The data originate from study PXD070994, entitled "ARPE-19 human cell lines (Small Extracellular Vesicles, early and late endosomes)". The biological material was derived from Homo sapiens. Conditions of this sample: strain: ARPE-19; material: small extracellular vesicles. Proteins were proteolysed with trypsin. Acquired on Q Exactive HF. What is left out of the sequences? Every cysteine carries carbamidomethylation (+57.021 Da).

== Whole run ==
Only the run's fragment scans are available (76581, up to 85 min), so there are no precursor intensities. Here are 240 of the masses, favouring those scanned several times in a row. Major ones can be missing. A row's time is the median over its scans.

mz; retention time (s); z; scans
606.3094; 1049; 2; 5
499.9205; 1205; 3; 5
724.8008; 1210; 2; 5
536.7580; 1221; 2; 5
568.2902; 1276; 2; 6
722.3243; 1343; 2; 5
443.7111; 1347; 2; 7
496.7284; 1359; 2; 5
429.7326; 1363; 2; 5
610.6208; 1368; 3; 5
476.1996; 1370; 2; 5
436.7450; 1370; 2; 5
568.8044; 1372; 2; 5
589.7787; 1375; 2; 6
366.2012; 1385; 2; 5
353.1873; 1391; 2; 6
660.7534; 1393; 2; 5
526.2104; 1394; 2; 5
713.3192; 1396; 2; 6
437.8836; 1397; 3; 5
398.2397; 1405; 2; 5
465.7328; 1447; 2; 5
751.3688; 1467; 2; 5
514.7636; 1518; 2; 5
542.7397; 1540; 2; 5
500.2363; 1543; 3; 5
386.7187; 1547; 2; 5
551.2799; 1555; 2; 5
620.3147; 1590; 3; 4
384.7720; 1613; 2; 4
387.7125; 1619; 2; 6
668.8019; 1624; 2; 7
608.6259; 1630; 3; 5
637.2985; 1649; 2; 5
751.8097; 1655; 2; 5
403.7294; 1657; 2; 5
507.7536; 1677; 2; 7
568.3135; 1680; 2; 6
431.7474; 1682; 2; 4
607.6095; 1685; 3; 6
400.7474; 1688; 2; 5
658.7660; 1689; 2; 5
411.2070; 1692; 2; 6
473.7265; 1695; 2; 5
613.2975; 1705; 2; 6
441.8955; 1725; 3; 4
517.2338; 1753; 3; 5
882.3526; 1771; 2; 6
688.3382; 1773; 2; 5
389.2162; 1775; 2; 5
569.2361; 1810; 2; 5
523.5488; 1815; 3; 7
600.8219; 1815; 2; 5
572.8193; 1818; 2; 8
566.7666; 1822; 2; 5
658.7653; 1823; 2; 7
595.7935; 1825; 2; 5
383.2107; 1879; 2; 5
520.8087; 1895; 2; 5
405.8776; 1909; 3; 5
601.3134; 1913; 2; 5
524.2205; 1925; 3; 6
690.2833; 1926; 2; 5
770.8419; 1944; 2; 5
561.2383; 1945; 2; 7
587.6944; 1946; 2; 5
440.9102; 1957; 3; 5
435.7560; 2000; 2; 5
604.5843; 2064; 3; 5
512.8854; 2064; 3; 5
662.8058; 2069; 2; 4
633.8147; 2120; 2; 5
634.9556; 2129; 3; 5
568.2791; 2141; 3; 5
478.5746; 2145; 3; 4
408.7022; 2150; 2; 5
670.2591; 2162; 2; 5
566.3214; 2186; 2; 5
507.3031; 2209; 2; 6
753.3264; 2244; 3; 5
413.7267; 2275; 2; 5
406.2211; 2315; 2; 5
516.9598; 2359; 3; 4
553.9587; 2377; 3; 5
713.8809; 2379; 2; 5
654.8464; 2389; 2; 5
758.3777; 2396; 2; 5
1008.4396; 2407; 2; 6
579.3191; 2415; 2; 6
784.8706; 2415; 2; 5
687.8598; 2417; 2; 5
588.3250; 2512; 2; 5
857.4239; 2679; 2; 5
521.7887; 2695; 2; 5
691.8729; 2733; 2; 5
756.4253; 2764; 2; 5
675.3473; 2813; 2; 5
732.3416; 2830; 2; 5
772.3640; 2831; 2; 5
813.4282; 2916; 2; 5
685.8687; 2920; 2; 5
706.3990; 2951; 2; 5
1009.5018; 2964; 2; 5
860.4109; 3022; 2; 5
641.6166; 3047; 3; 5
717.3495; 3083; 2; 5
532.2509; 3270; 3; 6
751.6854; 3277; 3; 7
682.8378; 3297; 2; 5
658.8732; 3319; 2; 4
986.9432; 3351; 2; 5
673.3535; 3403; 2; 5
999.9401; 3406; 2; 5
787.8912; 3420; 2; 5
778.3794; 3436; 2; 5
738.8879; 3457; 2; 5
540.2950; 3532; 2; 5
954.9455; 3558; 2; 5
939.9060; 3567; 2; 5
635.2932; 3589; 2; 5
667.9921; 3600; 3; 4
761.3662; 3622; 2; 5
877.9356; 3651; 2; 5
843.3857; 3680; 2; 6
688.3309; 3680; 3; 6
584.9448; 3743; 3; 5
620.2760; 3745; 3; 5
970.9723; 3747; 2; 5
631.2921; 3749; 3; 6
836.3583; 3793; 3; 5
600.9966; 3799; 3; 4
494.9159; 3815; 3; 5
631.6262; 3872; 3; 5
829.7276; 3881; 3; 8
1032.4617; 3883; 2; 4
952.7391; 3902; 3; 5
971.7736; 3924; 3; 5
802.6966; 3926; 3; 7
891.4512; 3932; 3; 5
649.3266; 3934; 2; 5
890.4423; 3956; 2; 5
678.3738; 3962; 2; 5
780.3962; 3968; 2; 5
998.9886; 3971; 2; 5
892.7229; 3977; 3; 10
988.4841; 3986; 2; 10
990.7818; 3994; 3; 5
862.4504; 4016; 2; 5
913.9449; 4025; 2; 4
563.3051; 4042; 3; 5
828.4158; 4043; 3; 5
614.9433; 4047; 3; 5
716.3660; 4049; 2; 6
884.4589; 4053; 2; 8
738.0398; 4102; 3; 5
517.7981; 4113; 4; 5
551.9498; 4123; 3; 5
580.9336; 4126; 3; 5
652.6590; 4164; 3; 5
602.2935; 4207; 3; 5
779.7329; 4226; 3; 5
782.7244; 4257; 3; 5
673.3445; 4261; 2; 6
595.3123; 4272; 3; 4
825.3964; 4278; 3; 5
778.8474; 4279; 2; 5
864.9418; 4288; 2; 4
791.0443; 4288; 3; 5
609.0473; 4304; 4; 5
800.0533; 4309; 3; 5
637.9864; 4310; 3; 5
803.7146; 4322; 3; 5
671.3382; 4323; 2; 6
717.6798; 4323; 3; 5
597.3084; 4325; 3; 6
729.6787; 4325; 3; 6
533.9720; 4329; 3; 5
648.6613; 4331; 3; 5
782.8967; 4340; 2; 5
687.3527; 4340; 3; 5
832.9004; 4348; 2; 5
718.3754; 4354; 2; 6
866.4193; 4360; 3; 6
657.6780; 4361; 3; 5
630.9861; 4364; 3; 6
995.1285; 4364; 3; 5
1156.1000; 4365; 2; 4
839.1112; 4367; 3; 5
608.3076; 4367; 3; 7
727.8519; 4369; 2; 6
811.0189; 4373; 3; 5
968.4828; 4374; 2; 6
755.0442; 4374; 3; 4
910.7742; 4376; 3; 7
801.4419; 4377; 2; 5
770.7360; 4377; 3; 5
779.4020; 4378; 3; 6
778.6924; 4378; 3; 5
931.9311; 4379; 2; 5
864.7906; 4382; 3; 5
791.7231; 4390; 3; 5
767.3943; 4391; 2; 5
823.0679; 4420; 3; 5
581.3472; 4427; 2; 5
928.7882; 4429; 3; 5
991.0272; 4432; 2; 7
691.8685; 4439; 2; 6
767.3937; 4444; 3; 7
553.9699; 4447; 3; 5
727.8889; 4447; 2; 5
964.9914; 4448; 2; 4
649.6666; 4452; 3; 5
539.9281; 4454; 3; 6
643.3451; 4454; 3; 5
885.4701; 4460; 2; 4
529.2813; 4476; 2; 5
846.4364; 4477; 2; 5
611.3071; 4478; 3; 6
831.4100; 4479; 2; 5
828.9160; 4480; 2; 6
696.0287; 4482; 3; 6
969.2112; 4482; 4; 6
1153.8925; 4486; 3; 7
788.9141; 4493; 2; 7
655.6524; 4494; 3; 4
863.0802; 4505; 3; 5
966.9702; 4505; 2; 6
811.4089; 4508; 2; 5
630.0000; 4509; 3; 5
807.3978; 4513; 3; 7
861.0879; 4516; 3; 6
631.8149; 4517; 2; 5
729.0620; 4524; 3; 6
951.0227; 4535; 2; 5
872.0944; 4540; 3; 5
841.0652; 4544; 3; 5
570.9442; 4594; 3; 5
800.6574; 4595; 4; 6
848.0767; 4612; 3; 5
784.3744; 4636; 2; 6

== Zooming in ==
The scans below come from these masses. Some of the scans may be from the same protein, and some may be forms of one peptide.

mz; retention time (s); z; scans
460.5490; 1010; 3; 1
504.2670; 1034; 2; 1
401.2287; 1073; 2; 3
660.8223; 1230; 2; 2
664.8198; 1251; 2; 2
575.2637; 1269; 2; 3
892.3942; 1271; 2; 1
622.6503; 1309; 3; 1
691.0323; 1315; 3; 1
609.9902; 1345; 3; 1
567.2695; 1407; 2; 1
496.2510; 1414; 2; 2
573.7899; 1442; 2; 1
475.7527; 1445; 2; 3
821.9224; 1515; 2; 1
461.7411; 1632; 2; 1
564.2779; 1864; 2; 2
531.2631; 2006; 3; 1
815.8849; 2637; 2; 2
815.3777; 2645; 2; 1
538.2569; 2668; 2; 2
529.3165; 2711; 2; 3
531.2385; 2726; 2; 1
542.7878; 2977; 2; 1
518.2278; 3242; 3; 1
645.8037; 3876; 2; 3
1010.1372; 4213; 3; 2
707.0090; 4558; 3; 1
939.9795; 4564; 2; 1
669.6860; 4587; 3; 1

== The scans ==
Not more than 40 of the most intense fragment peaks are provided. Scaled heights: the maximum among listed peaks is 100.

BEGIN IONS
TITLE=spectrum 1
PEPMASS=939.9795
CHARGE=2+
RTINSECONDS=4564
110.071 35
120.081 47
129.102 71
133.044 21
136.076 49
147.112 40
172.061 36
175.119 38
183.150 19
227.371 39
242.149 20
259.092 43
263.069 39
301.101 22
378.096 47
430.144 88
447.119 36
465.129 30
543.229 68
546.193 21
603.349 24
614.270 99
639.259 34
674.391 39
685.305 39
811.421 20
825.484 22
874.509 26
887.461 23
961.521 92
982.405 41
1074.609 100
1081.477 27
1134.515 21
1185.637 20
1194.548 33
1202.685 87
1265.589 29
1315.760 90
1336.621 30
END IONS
Best candidate: M[Oxidation]DDSVLQLSTVASELVR (99%)
Identified fragments:
y10: 1074.609
y9: 961.521
y12: 1315.760
y11: 1202.685
b3: 378.096
y6: 674.391
b2: 263.069
y1: 175.119
b4-H2O: 447.119
b4: 465.129
y8: 874.509
y5: 603.349
b5-H2O: 546.193
internal LQ: 242.149
y11-NH3: 1185.637

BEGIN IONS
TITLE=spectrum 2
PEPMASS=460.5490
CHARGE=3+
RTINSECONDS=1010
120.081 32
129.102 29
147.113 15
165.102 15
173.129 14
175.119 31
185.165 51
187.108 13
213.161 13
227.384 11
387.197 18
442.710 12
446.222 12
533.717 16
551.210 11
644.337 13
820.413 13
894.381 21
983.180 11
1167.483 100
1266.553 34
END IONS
Best candidate: unidentified

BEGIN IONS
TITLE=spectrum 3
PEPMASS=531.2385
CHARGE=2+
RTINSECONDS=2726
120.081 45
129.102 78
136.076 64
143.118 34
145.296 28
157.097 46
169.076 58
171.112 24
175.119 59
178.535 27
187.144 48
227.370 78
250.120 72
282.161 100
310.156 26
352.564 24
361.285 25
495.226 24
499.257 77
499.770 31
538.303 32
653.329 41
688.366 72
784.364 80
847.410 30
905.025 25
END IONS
Best candidate: NYMDYLSR (85%) / something unlisted (15%)
Identified fragments:
y6: 784.364
a2: 250.120
Imm-Y: 136.076
y1: 175.119
y5: 653.329
y4: 538.303

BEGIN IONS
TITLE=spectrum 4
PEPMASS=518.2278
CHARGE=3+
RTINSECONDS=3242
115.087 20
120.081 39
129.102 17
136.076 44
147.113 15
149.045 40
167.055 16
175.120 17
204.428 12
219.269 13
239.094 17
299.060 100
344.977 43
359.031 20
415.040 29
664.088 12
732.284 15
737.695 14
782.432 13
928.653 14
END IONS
Best candidate: none found

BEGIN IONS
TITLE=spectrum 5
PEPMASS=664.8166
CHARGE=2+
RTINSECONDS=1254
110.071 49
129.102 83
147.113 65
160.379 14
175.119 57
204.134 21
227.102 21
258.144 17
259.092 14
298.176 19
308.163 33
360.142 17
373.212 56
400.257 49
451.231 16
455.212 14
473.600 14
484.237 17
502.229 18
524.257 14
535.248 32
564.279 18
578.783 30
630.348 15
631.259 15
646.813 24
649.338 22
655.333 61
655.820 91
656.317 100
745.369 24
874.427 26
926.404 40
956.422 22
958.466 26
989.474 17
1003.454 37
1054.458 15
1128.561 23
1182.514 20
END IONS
Best candidate: [Gln->pyro-Glu]-QTIEEDKEPEK (99%)
Identified fragments:
precursor-H2O^2+ 13C: 656.317
precursor-H2O^2+: 655.820
y1-H2O: 129.102
y1: 147.113
y3: 373.212
y8: 1003.454
b3-H2O: 308.163
y7: 874.427
y6: 745.369
b8: 956.422
b10: 1182.514
a3: 298.176
y8^2+: 502.229
y4-H2O: 484.237
y2-H2O: 258.144
y5: 630.348
b4: 455.212

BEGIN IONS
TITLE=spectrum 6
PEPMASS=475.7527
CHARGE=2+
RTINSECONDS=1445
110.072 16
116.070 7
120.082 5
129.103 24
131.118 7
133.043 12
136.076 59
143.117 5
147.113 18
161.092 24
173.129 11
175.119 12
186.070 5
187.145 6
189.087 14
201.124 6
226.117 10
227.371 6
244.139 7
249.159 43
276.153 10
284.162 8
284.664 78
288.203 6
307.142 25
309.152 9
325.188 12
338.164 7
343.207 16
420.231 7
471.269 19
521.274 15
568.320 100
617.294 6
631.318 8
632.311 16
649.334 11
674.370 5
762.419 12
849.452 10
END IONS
Best candidate: TSIQTLCK (99%)
Identified fragments:
y2: 307.142
y1-H2O: 129.103
a2: 161.092
y1: 147.113
y5-NH3: 632.311
y4: 521.274
b2: 189.087
y6: 762.419
Imm-C(cam): 133.043
y5: 649.334
y7: 849.452
b3-H2O: 284.162
y5-H2O: 631.318
y3: 420.231

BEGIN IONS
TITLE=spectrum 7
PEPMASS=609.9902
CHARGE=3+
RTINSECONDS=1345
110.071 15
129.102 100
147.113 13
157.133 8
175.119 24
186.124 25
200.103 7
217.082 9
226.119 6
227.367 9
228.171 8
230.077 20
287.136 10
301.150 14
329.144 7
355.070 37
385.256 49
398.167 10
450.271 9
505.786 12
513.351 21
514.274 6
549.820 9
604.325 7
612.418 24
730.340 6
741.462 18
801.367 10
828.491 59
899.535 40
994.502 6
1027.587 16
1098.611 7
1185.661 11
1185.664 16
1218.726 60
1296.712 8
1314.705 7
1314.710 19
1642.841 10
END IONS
Best candidate: GKDNVESAQASEVKPLR (99%)
Identified fragments:
y7: 828.491
y3: 385.256
y8: 899.535
b2: 186.124
y5: 612.418
y1: 175.119
y4: 513.351
internal DN: 230.077
y6: 741.462
y9: 1027.587
b3: 301.150
y9-NH3^2+: 505.786
y11: 1185.661
b8: 801.367
b4-NH3: 398.167
y15: 1642.841
internal SAQ: 287.136
y8^2+: 450.271
internal ES: 217.082
y10^2+: 549.820
internal VK: 228.171
internal DNV: 329.144
y12: 1314.705
internal AQ: 200.103
b7: 730.340

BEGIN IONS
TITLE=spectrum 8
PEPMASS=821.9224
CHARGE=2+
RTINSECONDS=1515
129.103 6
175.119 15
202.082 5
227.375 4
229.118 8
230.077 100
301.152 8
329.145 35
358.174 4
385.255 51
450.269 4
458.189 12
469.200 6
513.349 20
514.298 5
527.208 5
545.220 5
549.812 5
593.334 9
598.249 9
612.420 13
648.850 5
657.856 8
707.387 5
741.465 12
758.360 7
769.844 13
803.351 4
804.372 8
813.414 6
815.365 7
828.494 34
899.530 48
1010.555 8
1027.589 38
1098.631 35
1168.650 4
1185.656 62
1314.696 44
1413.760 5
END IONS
Relative to scan 7, this peptide measures about 185.12 Da lighter. Shared peaks include that scan's y6, y7, y8, y8^2+, y9, y10^2+, y11 and y12. Moved by the same mass: that scan's b7 to 545.220 (b5 here).
Best candidate: DNVESAQASEVKPLR (99%)
Identified fragments:
b2: 230.077
y11: 1185.656
y3: 385.255
y8: 899.530
y12: 1314.696
y9: 1027.589
b3: 329.145
y10: 1098.631
y7: 828.494
y4: 513.349
y1: 175.119
y5: 612.420
y6: 741.465
b4: 458.189
b6-H2O: 598.249
y11^2+: 593.334
y9-NH3: 1010.555
a3: 301.152
y12^2+: 657.856
internal VE: 229.118
precursor-NH3^2+: 813.414
b5-H2O: 527.208
y13^2+: 707.387
y12-H2O^2+: 648.850
b5: 545.220
y10^2+: 549.812
a2: 202.082
y9^2+: 514.298
y13: 1413.760
internal SAQA: 358.174
y8^2+: 450.269

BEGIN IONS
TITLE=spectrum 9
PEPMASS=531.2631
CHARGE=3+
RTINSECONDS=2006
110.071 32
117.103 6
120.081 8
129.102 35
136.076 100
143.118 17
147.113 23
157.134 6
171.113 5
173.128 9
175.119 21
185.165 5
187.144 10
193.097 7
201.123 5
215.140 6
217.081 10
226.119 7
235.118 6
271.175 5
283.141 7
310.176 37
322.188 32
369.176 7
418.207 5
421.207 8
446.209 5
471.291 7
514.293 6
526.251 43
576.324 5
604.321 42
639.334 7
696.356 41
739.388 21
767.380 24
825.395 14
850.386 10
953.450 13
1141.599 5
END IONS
Best candidate: AIHPGAGYEGISEYK (99%)
Identified fragments:
Imm-Y: 136.076
y4: 526.251
b7: 604.321
y6: 696.356
y2: 310.176
y1-H2O: 129.102
Imm-H: 110.071
b3: 322.188
b8: 767.380
y1: 147.113
a8: 739.388
internal GI-CO: 143.118
y7: 825.395
b10: 953.450
internal SE: 217.081
internal IS-CO: 173.128
y3-H2O: 421.207
internal PGA: 226.119
y5: 639.334
internal PGAG: 283.141
a2: 157.134
internal HP: 235.118
internal IS: 201.123
a7: 576.324
internal GI: 171.113

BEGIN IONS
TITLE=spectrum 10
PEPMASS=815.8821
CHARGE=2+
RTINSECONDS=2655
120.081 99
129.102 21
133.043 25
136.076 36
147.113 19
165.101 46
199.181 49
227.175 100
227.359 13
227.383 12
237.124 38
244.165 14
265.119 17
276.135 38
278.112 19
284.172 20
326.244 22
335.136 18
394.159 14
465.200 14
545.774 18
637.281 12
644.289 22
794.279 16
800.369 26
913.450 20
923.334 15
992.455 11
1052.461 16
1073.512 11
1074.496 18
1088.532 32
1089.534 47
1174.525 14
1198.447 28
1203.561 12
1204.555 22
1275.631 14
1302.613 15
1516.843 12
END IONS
Best candidate: TYEAIGEM[Oxidation]FAEQPK isolated at M+1 (60%) / something unlisted (40%)
Identified fragments:
Imm-F: 120.081
a2: 237.124
Imm-Y: 136.076
y1-H2O: 129.102
y1: 147.113
b2: 265.119
y9: 1052.461
b4: 465.200
b3: 394.159
y2: 244.165

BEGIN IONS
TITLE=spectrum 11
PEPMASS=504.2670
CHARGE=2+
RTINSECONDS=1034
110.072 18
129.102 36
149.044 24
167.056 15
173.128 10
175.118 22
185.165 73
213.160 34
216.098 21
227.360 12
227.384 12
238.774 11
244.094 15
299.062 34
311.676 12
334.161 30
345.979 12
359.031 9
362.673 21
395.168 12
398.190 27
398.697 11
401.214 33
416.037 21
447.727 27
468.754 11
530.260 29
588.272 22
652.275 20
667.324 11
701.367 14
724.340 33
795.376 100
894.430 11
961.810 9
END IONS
Best candidate: IVAGHEPER (99%)
Identified fragments:
y7: 795.376
a2: 185.165
b2: 213.160
y3: 401.214
y6: 724.340
y5^2+: 334.161
y4: 530.260
y7^2+: 398.190
y8^2+: 447.727
y1: 175.118
y6^2+: 362.673
Imm-H: 110.072
internal AGHE: 395.168
y5: 667.324
y8: 894.430

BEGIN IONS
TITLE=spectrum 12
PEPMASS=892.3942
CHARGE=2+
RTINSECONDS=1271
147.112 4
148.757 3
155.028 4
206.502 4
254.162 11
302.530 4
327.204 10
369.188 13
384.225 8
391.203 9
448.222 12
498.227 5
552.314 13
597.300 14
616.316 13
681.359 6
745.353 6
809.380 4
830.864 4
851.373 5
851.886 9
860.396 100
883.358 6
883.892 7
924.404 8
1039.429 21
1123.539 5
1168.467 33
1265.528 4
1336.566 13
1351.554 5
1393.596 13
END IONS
Best candidate: RPDEVPDDDEPAGPM[Oxidation]K (99%)
Identified fragments:
y8: 860.396
b10: 1168.467
b9: 1039.429
b5: 597.300
y6: 616.316
b3: 369.188
b13: 1393.596
b12: 1336.566
y6-CH4SO: 552.314
y4: 448.222
b2: 254.162
y3-CH4SO: 327.204
y3: 391.203
y4-CH4SO: 384.225
b8: 924.404
precursor-NH3^2+: 883.892
y7-CH4SO: 681.359
y7: 745.353
b4: 498.227
b7: 809.380
b11: 1265.528
y1: 147.112

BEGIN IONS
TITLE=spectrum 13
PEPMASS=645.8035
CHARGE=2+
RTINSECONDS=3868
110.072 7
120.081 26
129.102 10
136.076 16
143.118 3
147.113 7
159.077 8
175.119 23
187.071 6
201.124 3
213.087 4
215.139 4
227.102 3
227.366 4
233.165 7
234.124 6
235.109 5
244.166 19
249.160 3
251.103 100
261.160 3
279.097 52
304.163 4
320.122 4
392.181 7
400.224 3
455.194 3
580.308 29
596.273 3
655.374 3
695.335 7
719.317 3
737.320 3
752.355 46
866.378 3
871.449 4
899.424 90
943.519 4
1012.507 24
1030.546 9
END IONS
Best candidate: DYIFGN[Deamidated]YIER (99%)
Identified fragments:
a2: 251.103
y7: 899.424
b2: 279.097
y6: 752.355
y4: 580.308
Imm-F: 120.081
y8: 1012.507
y1: 175.119
Imm-Y: 136.076
b3: 392.181
y5: 695.335
internal IF-CO: 233.165
y2: 304.163
internal FGN[Deamidated]: 320.122
internal IF: 261.160
b5: 596.273

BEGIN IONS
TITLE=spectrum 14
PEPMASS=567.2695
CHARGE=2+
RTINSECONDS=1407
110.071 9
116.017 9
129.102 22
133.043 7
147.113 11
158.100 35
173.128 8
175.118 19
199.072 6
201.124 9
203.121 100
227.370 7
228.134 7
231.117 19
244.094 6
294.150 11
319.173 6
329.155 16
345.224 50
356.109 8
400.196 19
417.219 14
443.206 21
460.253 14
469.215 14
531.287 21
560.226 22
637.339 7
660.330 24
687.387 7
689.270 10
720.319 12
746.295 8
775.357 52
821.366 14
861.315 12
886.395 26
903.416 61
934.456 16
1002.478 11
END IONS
Best candidate: MVQDEADGIR (90%)
Identified fragments:
a2: 203.121
y8: 903.416
y7: 775.357
y3: 345.224
y8-NH3: 886.395
y6: 660.330
y8-H2O^2+: 443.206
y5: 531.287
b2: 231.117
y1: 175.118
y4: 460.253
y9: 1002.478
internal VQ: 228.134
internal QD: 244.094

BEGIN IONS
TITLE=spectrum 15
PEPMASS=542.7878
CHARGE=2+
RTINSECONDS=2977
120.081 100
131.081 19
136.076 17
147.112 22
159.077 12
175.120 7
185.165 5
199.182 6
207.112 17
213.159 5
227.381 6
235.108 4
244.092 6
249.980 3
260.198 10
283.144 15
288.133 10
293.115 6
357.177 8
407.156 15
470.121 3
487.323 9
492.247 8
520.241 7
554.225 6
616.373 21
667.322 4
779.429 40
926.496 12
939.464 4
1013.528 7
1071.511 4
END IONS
Best candidate: ASFYENIIK (99%)
Identified fragments:
Imm-F: 120.081
y6: 779.429
y1: 147.112
a2: 131.081
Imm-Y: 136.076
internal SF-CO: 207.112
internal YEN: 407.156
b2: 159.077
y7: 926.496
y2: 260.198
b3-H2O: 288.133
y4: 487.323
internal ENI: 357.177
internal YENI: 520.241
y8: 1013.528
internal EN: 244.092
internal YE: 293.115
internal FYEN: 554.225
internal SF: 235.108

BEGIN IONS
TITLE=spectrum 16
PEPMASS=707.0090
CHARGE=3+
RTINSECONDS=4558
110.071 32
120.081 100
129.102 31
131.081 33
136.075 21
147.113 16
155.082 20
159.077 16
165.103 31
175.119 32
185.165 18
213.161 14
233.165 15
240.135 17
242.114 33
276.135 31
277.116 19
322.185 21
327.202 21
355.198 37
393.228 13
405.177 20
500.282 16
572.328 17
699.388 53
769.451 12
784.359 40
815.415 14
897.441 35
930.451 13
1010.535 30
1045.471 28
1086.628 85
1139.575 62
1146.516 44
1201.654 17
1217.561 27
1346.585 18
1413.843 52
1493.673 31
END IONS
Best candidate: SAPGSLIFEATDDDQHLFR (99%)
Identified fragments:
Imm-F: 120.081
y9: 1146.516
internal PGSL: 355.198
a2: 131.081
internal PGS: 242.114
y1: 175.119
Imm-H: 110.071
y12: 1493.673
y8: 1045.471
y10: 1217.561
y2: 322.185
y11: 1346.585
y4: 572.328
b2: 159.077
y6: 815.415
y7: 930.451

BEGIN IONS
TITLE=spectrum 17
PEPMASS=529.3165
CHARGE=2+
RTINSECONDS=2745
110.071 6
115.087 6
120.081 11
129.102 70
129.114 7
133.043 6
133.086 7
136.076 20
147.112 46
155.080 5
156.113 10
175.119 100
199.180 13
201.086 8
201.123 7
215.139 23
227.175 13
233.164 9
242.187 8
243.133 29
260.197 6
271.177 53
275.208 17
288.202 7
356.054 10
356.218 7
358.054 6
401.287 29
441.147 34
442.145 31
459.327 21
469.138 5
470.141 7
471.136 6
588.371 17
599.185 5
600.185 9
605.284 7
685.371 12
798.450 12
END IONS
Best candidate: LLDQEAKLK (99%)
Identified fragments:
y1-H2O: 129.102
y1: 147.112
y4: 459.327
y5: 588.371
b2: 227.175
a2: 199.180
y2-H2O: 242.187
y2: 260.197

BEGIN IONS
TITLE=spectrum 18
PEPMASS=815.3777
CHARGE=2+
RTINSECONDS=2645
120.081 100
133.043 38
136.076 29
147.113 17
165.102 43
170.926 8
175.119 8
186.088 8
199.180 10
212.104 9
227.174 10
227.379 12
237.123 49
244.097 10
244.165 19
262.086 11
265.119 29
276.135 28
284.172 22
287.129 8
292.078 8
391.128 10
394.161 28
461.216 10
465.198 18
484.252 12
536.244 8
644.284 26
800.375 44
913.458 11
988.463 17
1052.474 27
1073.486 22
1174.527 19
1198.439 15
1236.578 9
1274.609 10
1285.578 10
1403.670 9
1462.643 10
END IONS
Best candidate: TYEAIGEM[Oxidation]FAEQPK (90%)
Identified fragments:
Imm-F: 120.081
a2: 237.123
Imm-Y: 136.076
b2: 265.119
b3: 394.161
y9: 1052.474
y2: 244.165
b4: 465.198
y1: 147.113
Further peaks fit a co-eluting peptide: FQGQTCEMCQTCLGVCAEHK (3+), giving b2 276.135, y2 284.172, b4 461.216, y4 484.252, y5 644.284, y7 800.375, y8 913.458, y9 1073.486

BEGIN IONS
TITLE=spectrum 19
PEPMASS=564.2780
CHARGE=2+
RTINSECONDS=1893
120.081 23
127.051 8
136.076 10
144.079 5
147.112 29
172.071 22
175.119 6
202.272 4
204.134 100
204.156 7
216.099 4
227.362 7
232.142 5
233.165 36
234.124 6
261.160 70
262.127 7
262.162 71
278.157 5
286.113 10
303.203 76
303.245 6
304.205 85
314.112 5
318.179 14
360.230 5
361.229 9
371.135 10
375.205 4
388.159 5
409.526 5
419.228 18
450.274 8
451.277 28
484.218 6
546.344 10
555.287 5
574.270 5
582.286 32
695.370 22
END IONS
Best candidate: GNNFLYTNGK (99%)
Identified fragments:
y2: 204.134
y5: 582.286
y1: 147.112
Imm-F: 120.081
b2: 172.071
y6: 695.370
y4: 419.228
y3: 318.179
b3: 286.113
Imm-Y: 136.076
a2: 144.079

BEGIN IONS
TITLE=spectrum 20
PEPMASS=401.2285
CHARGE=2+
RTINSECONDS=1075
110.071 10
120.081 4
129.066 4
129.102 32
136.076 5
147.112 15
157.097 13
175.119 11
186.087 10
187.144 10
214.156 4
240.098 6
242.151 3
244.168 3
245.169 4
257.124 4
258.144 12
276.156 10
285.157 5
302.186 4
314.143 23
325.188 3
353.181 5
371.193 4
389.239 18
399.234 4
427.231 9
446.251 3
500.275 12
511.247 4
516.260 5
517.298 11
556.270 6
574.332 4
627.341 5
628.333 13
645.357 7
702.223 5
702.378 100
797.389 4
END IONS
Best candidate: VGQQLEK (99%)
Identified fragments:
y6: 702.378
a2: 129.102
internal GQQ: 314.143
y3: 389.239
y1: 147.112
b2: 157.097
y5-NH3: 628.333
y4-NH3: 500.275
y2-H2O: 258.144
y4: 517.298
internal GQ: 186.087
y2: 276.156
internal GQQL: 427.231
y5: 645.357
y5-H2O: 627.341
b3: 285.157
internal QLE-H2O: 353.181
internal QL-CO: 214.156
internal QLE: 371.193
internal QQ: 257.124
internal QL: 242.151

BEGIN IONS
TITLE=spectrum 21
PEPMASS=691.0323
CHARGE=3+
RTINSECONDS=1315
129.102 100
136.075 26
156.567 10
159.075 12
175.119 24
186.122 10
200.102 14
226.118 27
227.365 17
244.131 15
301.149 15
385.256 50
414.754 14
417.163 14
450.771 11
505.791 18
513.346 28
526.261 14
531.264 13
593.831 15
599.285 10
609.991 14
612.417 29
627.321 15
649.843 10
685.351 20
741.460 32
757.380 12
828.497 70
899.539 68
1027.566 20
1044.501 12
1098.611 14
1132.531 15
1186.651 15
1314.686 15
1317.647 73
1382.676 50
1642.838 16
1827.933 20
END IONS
Compared with scan 7, the neutral mass is about 243.13 Da heavier. The peaks in common include that scan's y3, y4, y5, y6, y7, y8, y12 and y15. Shifted by that mass: that scan's b8 to 1044.501 (b10 here).
Best candidate: DKGKDNVESAQASEVKPLR (98%)
Identified fragments:
y7: 828.497
y8: 899.539
y3: 385.256
y6: 741.460
y5: 612.417
y4: 513.346
b2-H2O: 226.118
y1: 175.119
precursor-NH3^3+: 685.351
y17: 1827.933
y9-NH3^2+: 505.791
y15: 1642.838
y12: 1314.686
b3: 301.149
b2: 244.131
internal AQ: 200.102
y17^3+: 609.991
y10: 1098.611
y7^2+: 414.754
b5-H2O: 526.261
b7: 757.380
internal SA: 159.075
b10: 1044.501
internal KG: 186.122

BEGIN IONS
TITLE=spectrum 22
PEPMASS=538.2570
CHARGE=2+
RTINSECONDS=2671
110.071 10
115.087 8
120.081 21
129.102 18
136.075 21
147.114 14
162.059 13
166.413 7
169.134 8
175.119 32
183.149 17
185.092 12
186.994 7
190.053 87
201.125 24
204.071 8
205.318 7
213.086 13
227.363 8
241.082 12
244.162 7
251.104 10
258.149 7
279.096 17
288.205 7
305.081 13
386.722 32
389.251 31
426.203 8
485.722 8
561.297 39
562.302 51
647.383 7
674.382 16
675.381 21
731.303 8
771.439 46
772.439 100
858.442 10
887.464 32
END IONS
Best candidate: [Acetyl]-M[Oxidation]DPLGDTLR (99%)
Identified fragments:
b1: 190.053
y7: 771.439
y5: 561.297
y1: 175.119
y3: 389.251
y6: 674.382
b2: 305.081
a1: 162.059
b2-CH4SO: 241.082
y2: 288.205

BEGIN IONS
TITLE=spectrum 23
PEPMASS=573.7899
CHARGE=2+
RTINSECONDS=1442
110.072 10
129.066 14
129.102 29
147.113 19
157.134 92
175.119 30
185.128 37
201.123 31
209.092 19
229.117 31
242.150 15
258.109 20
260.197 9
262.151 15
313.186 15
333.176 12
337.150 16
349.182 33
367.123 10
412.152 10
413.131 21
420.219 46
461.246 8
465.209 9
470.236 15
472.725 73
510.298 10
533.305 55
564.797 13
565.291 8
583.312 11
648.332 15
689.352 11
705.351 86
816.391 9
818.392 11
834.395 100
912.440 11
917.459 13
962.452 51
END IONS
Best candidate: ALQEGDLASSR (99%)
Identified fragments:
y8: 834.395
a2: 157.134
y7: 705.351
y9-H2O^2+: 472.725
y5: 533.305
y9: 962.452
y4: 420.219
b2: 185.128
y3: 349.182
internal DL: 229.117
internal DL-CO: 201.123
y1: 175.119
internal QE: 258.109
y2: 262.151
b3: 313.186
y6: 648.332
internal LQ: 242.150
y8-H2O: 816.391

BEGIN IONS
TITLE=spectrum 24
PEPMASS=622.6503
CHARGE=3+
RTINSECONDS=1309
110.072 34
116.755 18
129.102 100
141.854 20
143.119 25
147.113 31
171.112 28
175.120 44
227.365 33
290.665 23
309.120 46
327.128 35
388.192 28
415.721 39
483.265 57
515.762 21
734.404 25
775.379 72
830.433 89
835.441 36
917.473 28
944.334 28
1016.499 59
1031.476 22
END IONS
Best candidate: RAPTGPPGTPGTPGCAATAK isolated at M+1 (90%)
Identified fragments:
y1-H2O: 129.102
y8: 775.379
b5: 483.265
b9: 835.441
y1: 147.113
y8^2+: 388.192
b8: 734.404
b6^2+: 290.665
y11^2+: 515.762

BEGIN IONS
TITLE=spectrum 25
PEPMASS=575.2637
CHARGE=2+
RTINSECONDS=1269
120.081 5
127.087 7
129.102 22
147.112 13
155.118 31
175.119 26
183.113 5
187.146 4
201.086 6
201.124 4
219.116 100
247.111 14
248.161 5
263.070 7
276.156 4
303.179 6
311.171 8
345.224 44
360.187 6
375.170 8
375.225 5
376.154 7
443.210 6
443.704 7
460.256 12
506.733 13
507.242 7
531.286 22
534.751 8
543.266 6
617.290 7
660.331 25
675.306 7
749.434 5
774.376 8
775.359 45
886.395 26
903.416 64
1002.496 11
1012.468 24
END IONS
Against scan 14, this peptide measures about 15.99 Da heavier. The peaks in common include scan 14's y1, y3, y4, y5, y6, y7 and y8. Shifted by that mass: scan 14's b2 to 247.111.
Best candidate: M[Oxidation]VQDEADGIR (99%)
Identified fragments:
a2: 219.116
y8: 903.416
y7: 775.359
y3: 345.224
y8-NH3: 886.395
y1: 175.119
y6: 660.331
y5: 531.286
b2: 247.111
y4: 460.256
b3: 375.170
b3-CH4SO: 311.171
y8-NH3^2+: 443.704
precursor-CH4SO^2+: 543.266
y8-H2O^2+: 443.210
internal EA: 201.086
b2-CH4SO: 183.113

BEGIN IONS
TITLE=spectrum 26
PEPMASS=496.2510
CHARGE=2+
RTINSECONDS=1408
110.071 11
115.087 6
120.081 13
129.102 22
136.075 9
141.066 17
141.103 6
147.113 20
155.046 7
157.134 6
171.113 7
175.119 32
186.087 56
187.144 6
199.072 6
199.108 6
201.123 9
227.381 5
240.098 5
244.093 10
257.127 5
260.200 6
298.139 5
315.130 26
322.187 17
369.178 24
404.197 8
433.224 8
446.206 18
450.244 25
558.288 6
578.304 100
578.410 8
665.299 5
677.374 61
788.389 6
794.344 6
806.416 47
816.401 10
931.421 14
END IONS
Best candidate: ANEVQQFR (99%)
Identified fragments:
y4: 578.304
y5: 677.374
b2: 186.087
y6: 806.416
y1: 175.119
b3: 315.130
y3: 450.244
y2: 322.187
Imm-F: 120.081
internal NE: 244.093
y3-NH3: 433.224

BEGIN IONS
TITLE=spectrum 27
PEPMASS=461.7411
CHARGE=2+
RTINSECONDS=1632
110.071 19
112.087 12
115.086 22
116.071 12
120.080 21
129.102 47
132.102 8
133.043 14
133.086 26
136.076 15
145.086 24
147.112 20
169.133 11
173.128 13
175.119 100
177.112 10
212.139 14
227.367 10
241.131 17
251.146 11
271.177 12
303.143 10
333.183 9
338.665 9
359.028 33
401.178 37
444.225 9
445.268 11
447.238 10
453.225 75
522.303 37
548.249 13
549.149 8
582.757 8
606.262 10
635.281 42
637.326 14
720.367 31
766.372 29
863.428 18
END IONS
Best candidate: REDFSLR (99%)
Identified fragments:
y1: 175.119
precursor-NH3^2+: 453.225
b5: 635.281
b3: 401.178
y4: 522.303
y6: 766.372
Imm-F: 120.080
y5: 637.326
b4: 548.249
y2-NH3: 271.177
Imm-R-NH3: 112.087

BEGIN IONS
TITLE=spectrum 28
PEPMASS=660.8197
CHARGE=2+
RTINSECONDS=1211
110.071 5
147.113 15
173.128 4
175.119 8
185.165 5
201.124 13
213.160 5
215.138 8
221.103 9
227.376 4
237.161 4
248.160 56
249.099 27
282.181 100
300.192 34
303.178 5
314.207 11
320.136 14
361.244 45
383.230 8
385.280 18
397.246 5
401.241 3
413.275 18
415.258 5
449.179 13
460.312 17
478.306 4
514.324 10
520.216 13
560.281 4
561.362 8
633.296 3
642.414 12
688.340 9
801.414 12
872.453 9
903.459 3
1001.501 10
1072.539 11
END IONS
Best candidate: [Gln->pyro-Glu]-QHAEALQQEQR (99%)
Identified fragments:
b2: 249.099
b3: 320.136
b4: 449.179
b5: 520.216
y9: 1072.539
y8: 1001.501
y7: 872.453
a2: 221.103
y5: 688.340
y1: 175.119
y2: 303.178
Imm-H: 110.071
y4: 560.281
b6: 633.296

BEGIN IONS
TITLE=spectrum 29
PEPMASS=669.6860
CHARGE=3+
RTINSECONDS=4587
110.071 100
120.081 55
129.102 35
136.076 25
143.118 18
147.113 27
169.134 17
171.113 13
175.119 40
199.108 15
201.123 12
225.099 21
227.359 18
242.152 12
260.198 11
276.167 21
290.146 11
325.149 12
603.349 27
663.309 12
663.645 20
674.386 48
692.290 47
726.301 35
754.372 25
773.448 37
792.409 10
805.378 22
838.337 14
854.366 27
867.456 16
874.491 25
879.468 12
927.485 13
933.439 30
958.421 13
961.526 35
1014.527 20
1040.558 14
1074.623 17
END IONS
Relative to scan 1, this peptide measures about 128.09 Da heavier. The peaks in common include that scan's y1, y5, y6, y8, y9 and y10.
Best candidate: KM[Oxidation]DDSVLQLSTVASELVR (99%)
Identified fragments:
y6: 674.386
b6: 692.290
y1: 175.119
y7: 773.448
y9: 961.526
b8: 933.439
y5: 603.349
y8: 874.491
b7: 805.378
y10: 1074.623
Further peaks fit a co-eluting peptide: RPELEEIFHQYSGEDR (3+), giving y2 290.146, y6 726.301, b6 754.372, y7 854.366, b7 867.456, b8 1014.527

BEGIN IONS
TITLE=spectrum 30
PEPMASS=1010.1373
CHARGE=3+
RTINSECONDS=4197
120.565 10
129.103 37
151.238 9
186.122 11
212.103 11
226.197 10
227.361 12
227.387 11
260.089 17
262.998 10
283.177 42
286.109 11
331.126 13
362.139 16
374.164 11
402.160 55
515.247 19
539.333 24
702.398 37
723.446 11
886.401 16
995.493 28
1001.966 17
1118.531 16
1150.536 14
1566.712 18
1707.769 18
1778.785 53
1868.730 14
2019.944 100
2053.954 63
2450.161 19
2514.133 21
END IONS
Best candidate: YLGADGVDVDIPTDFEGWFFCTAFRK isolated at M+2 (50%) / something unlisted (50%)
Identified fragments:
y1-H2O: 129.103
y20: 2450.161
b16: 1707.769
b11: 1118.531

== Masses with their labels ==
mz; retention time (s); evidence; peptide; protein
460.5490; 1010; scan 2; no label; -
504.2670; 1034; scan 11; IVAGHEPER; TRAF3IP1
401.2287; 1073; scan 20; VGQQLEK; SNX33
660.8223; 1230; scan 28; [Gln->pyro-Glu]-QHAEALQQEQR; TRAF3IP1
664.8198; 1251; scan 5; [Gln->pyro-Glu]-QTIEEDKEPEK; PALS1
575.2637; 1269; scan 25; M[Oxidation]VQDEADGIR; SNX33
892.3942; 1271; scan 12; RPDEVPDDDEPAGPM[Oxidation]K; NPTN
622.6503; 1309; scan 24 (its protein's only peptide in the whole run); RAPTGPPGTPGTPGCAATAK isolated at M+1; SPNS2 (rests on one peptide)
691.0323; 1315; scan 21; DKGKDNVESAQASEVKPLR; CDH17
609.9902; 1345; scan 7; GKDNVESAQASEVKPLR; CDH17
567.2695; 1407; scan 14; MVQDEADGIR; SNX33
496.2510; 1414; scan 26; ANEVQQFR; DOCK5
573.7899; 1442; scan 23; ALQEGDLASSR; EXOC1
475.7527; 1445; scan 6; TSIQTLCK; TRAF3IP1
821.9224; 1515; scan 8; DNVESAQASEVKPLR; CDH17
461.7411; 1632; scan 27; REDFSLR; DOCK5
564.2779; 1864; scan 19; GNNFLYTNGK; WDR1
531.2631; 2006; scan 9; AIHPGAGYEGISEYK; DOCK5
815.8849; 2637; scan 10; TYEAIGEM[Oxidation]FAEQPK isolated at M+1 (uncertain); SNX33, if the peptide is right
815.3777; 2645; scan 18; TYEAIGEM[Oxidation]FAEQPK; SNX33
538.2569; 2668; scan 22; [Acetyl]-M[Oxidation]DPLGDTLR; ALDH3B1
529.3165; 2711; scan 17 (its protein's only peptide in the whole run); LLDQEAKLK; GOLGA4 (rests on one peptide)
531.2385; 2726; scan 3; NYMDYLSR; EXOC1
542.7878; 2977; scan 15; ASFYENIIK; DOCK5
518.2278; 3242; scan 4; no label; -
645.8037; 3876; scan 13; DYIFGN[Deamidated]YIER; ITIH3
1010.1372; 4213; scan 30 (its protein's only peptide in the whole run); YLGADGVDVDIPTDFEGWFFCTAFRK isolated at M+2 (only a guess); DEGS1, if the peptide is right (rests on one peptide)
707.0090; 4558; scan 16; SAPGSLIFEATDDDQHLFR; CDH17
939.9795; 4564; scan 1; M[Oxidation]DDSVLQLSTVASELVR; SNX33
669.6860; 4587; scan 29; KM[Oxidation]DDSVLQLSTVASELVR; SNX33

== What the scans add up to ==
- Scans 1, 14, 18, 20, 25 and 29: 5 peptides of Sorting nexin-33 (SNX33, Q8WV41). These scans cover residues 387-404, 449-462, 508-517 and 560-566 of its 574 residues. Scan 10 may belong here too.
- Scans 3 and 23: 2 peptides of Exocyst complex component 1 (EXOC1, Q9NV70). These scans cover residues 289-299 and 409-416 of its 894 residues.
- Scans 6, 11 and 28: 3 peptides of TRAF3-interacting protein 1 (TRAF3IP1, Q8TDR0). These scans cover residues 95-103, 588-595 and 627-637 of its 691 residues.
- Scans 7, 8, 16 and 21: 4 peptides of Cadherin-17 (CDH17, Q12864). These scans cover residues 681-699 and 813-831 of its 832 residues.
- Scans 9, 15, 26 and 27: 4 peptides of Dedicator of cytokinesis protein 5 (DOCK5, Q9H7D0). These scans cover residues 483-497, 1346-1354, 1391-1397 and 1456-1463 of its 1870 residues.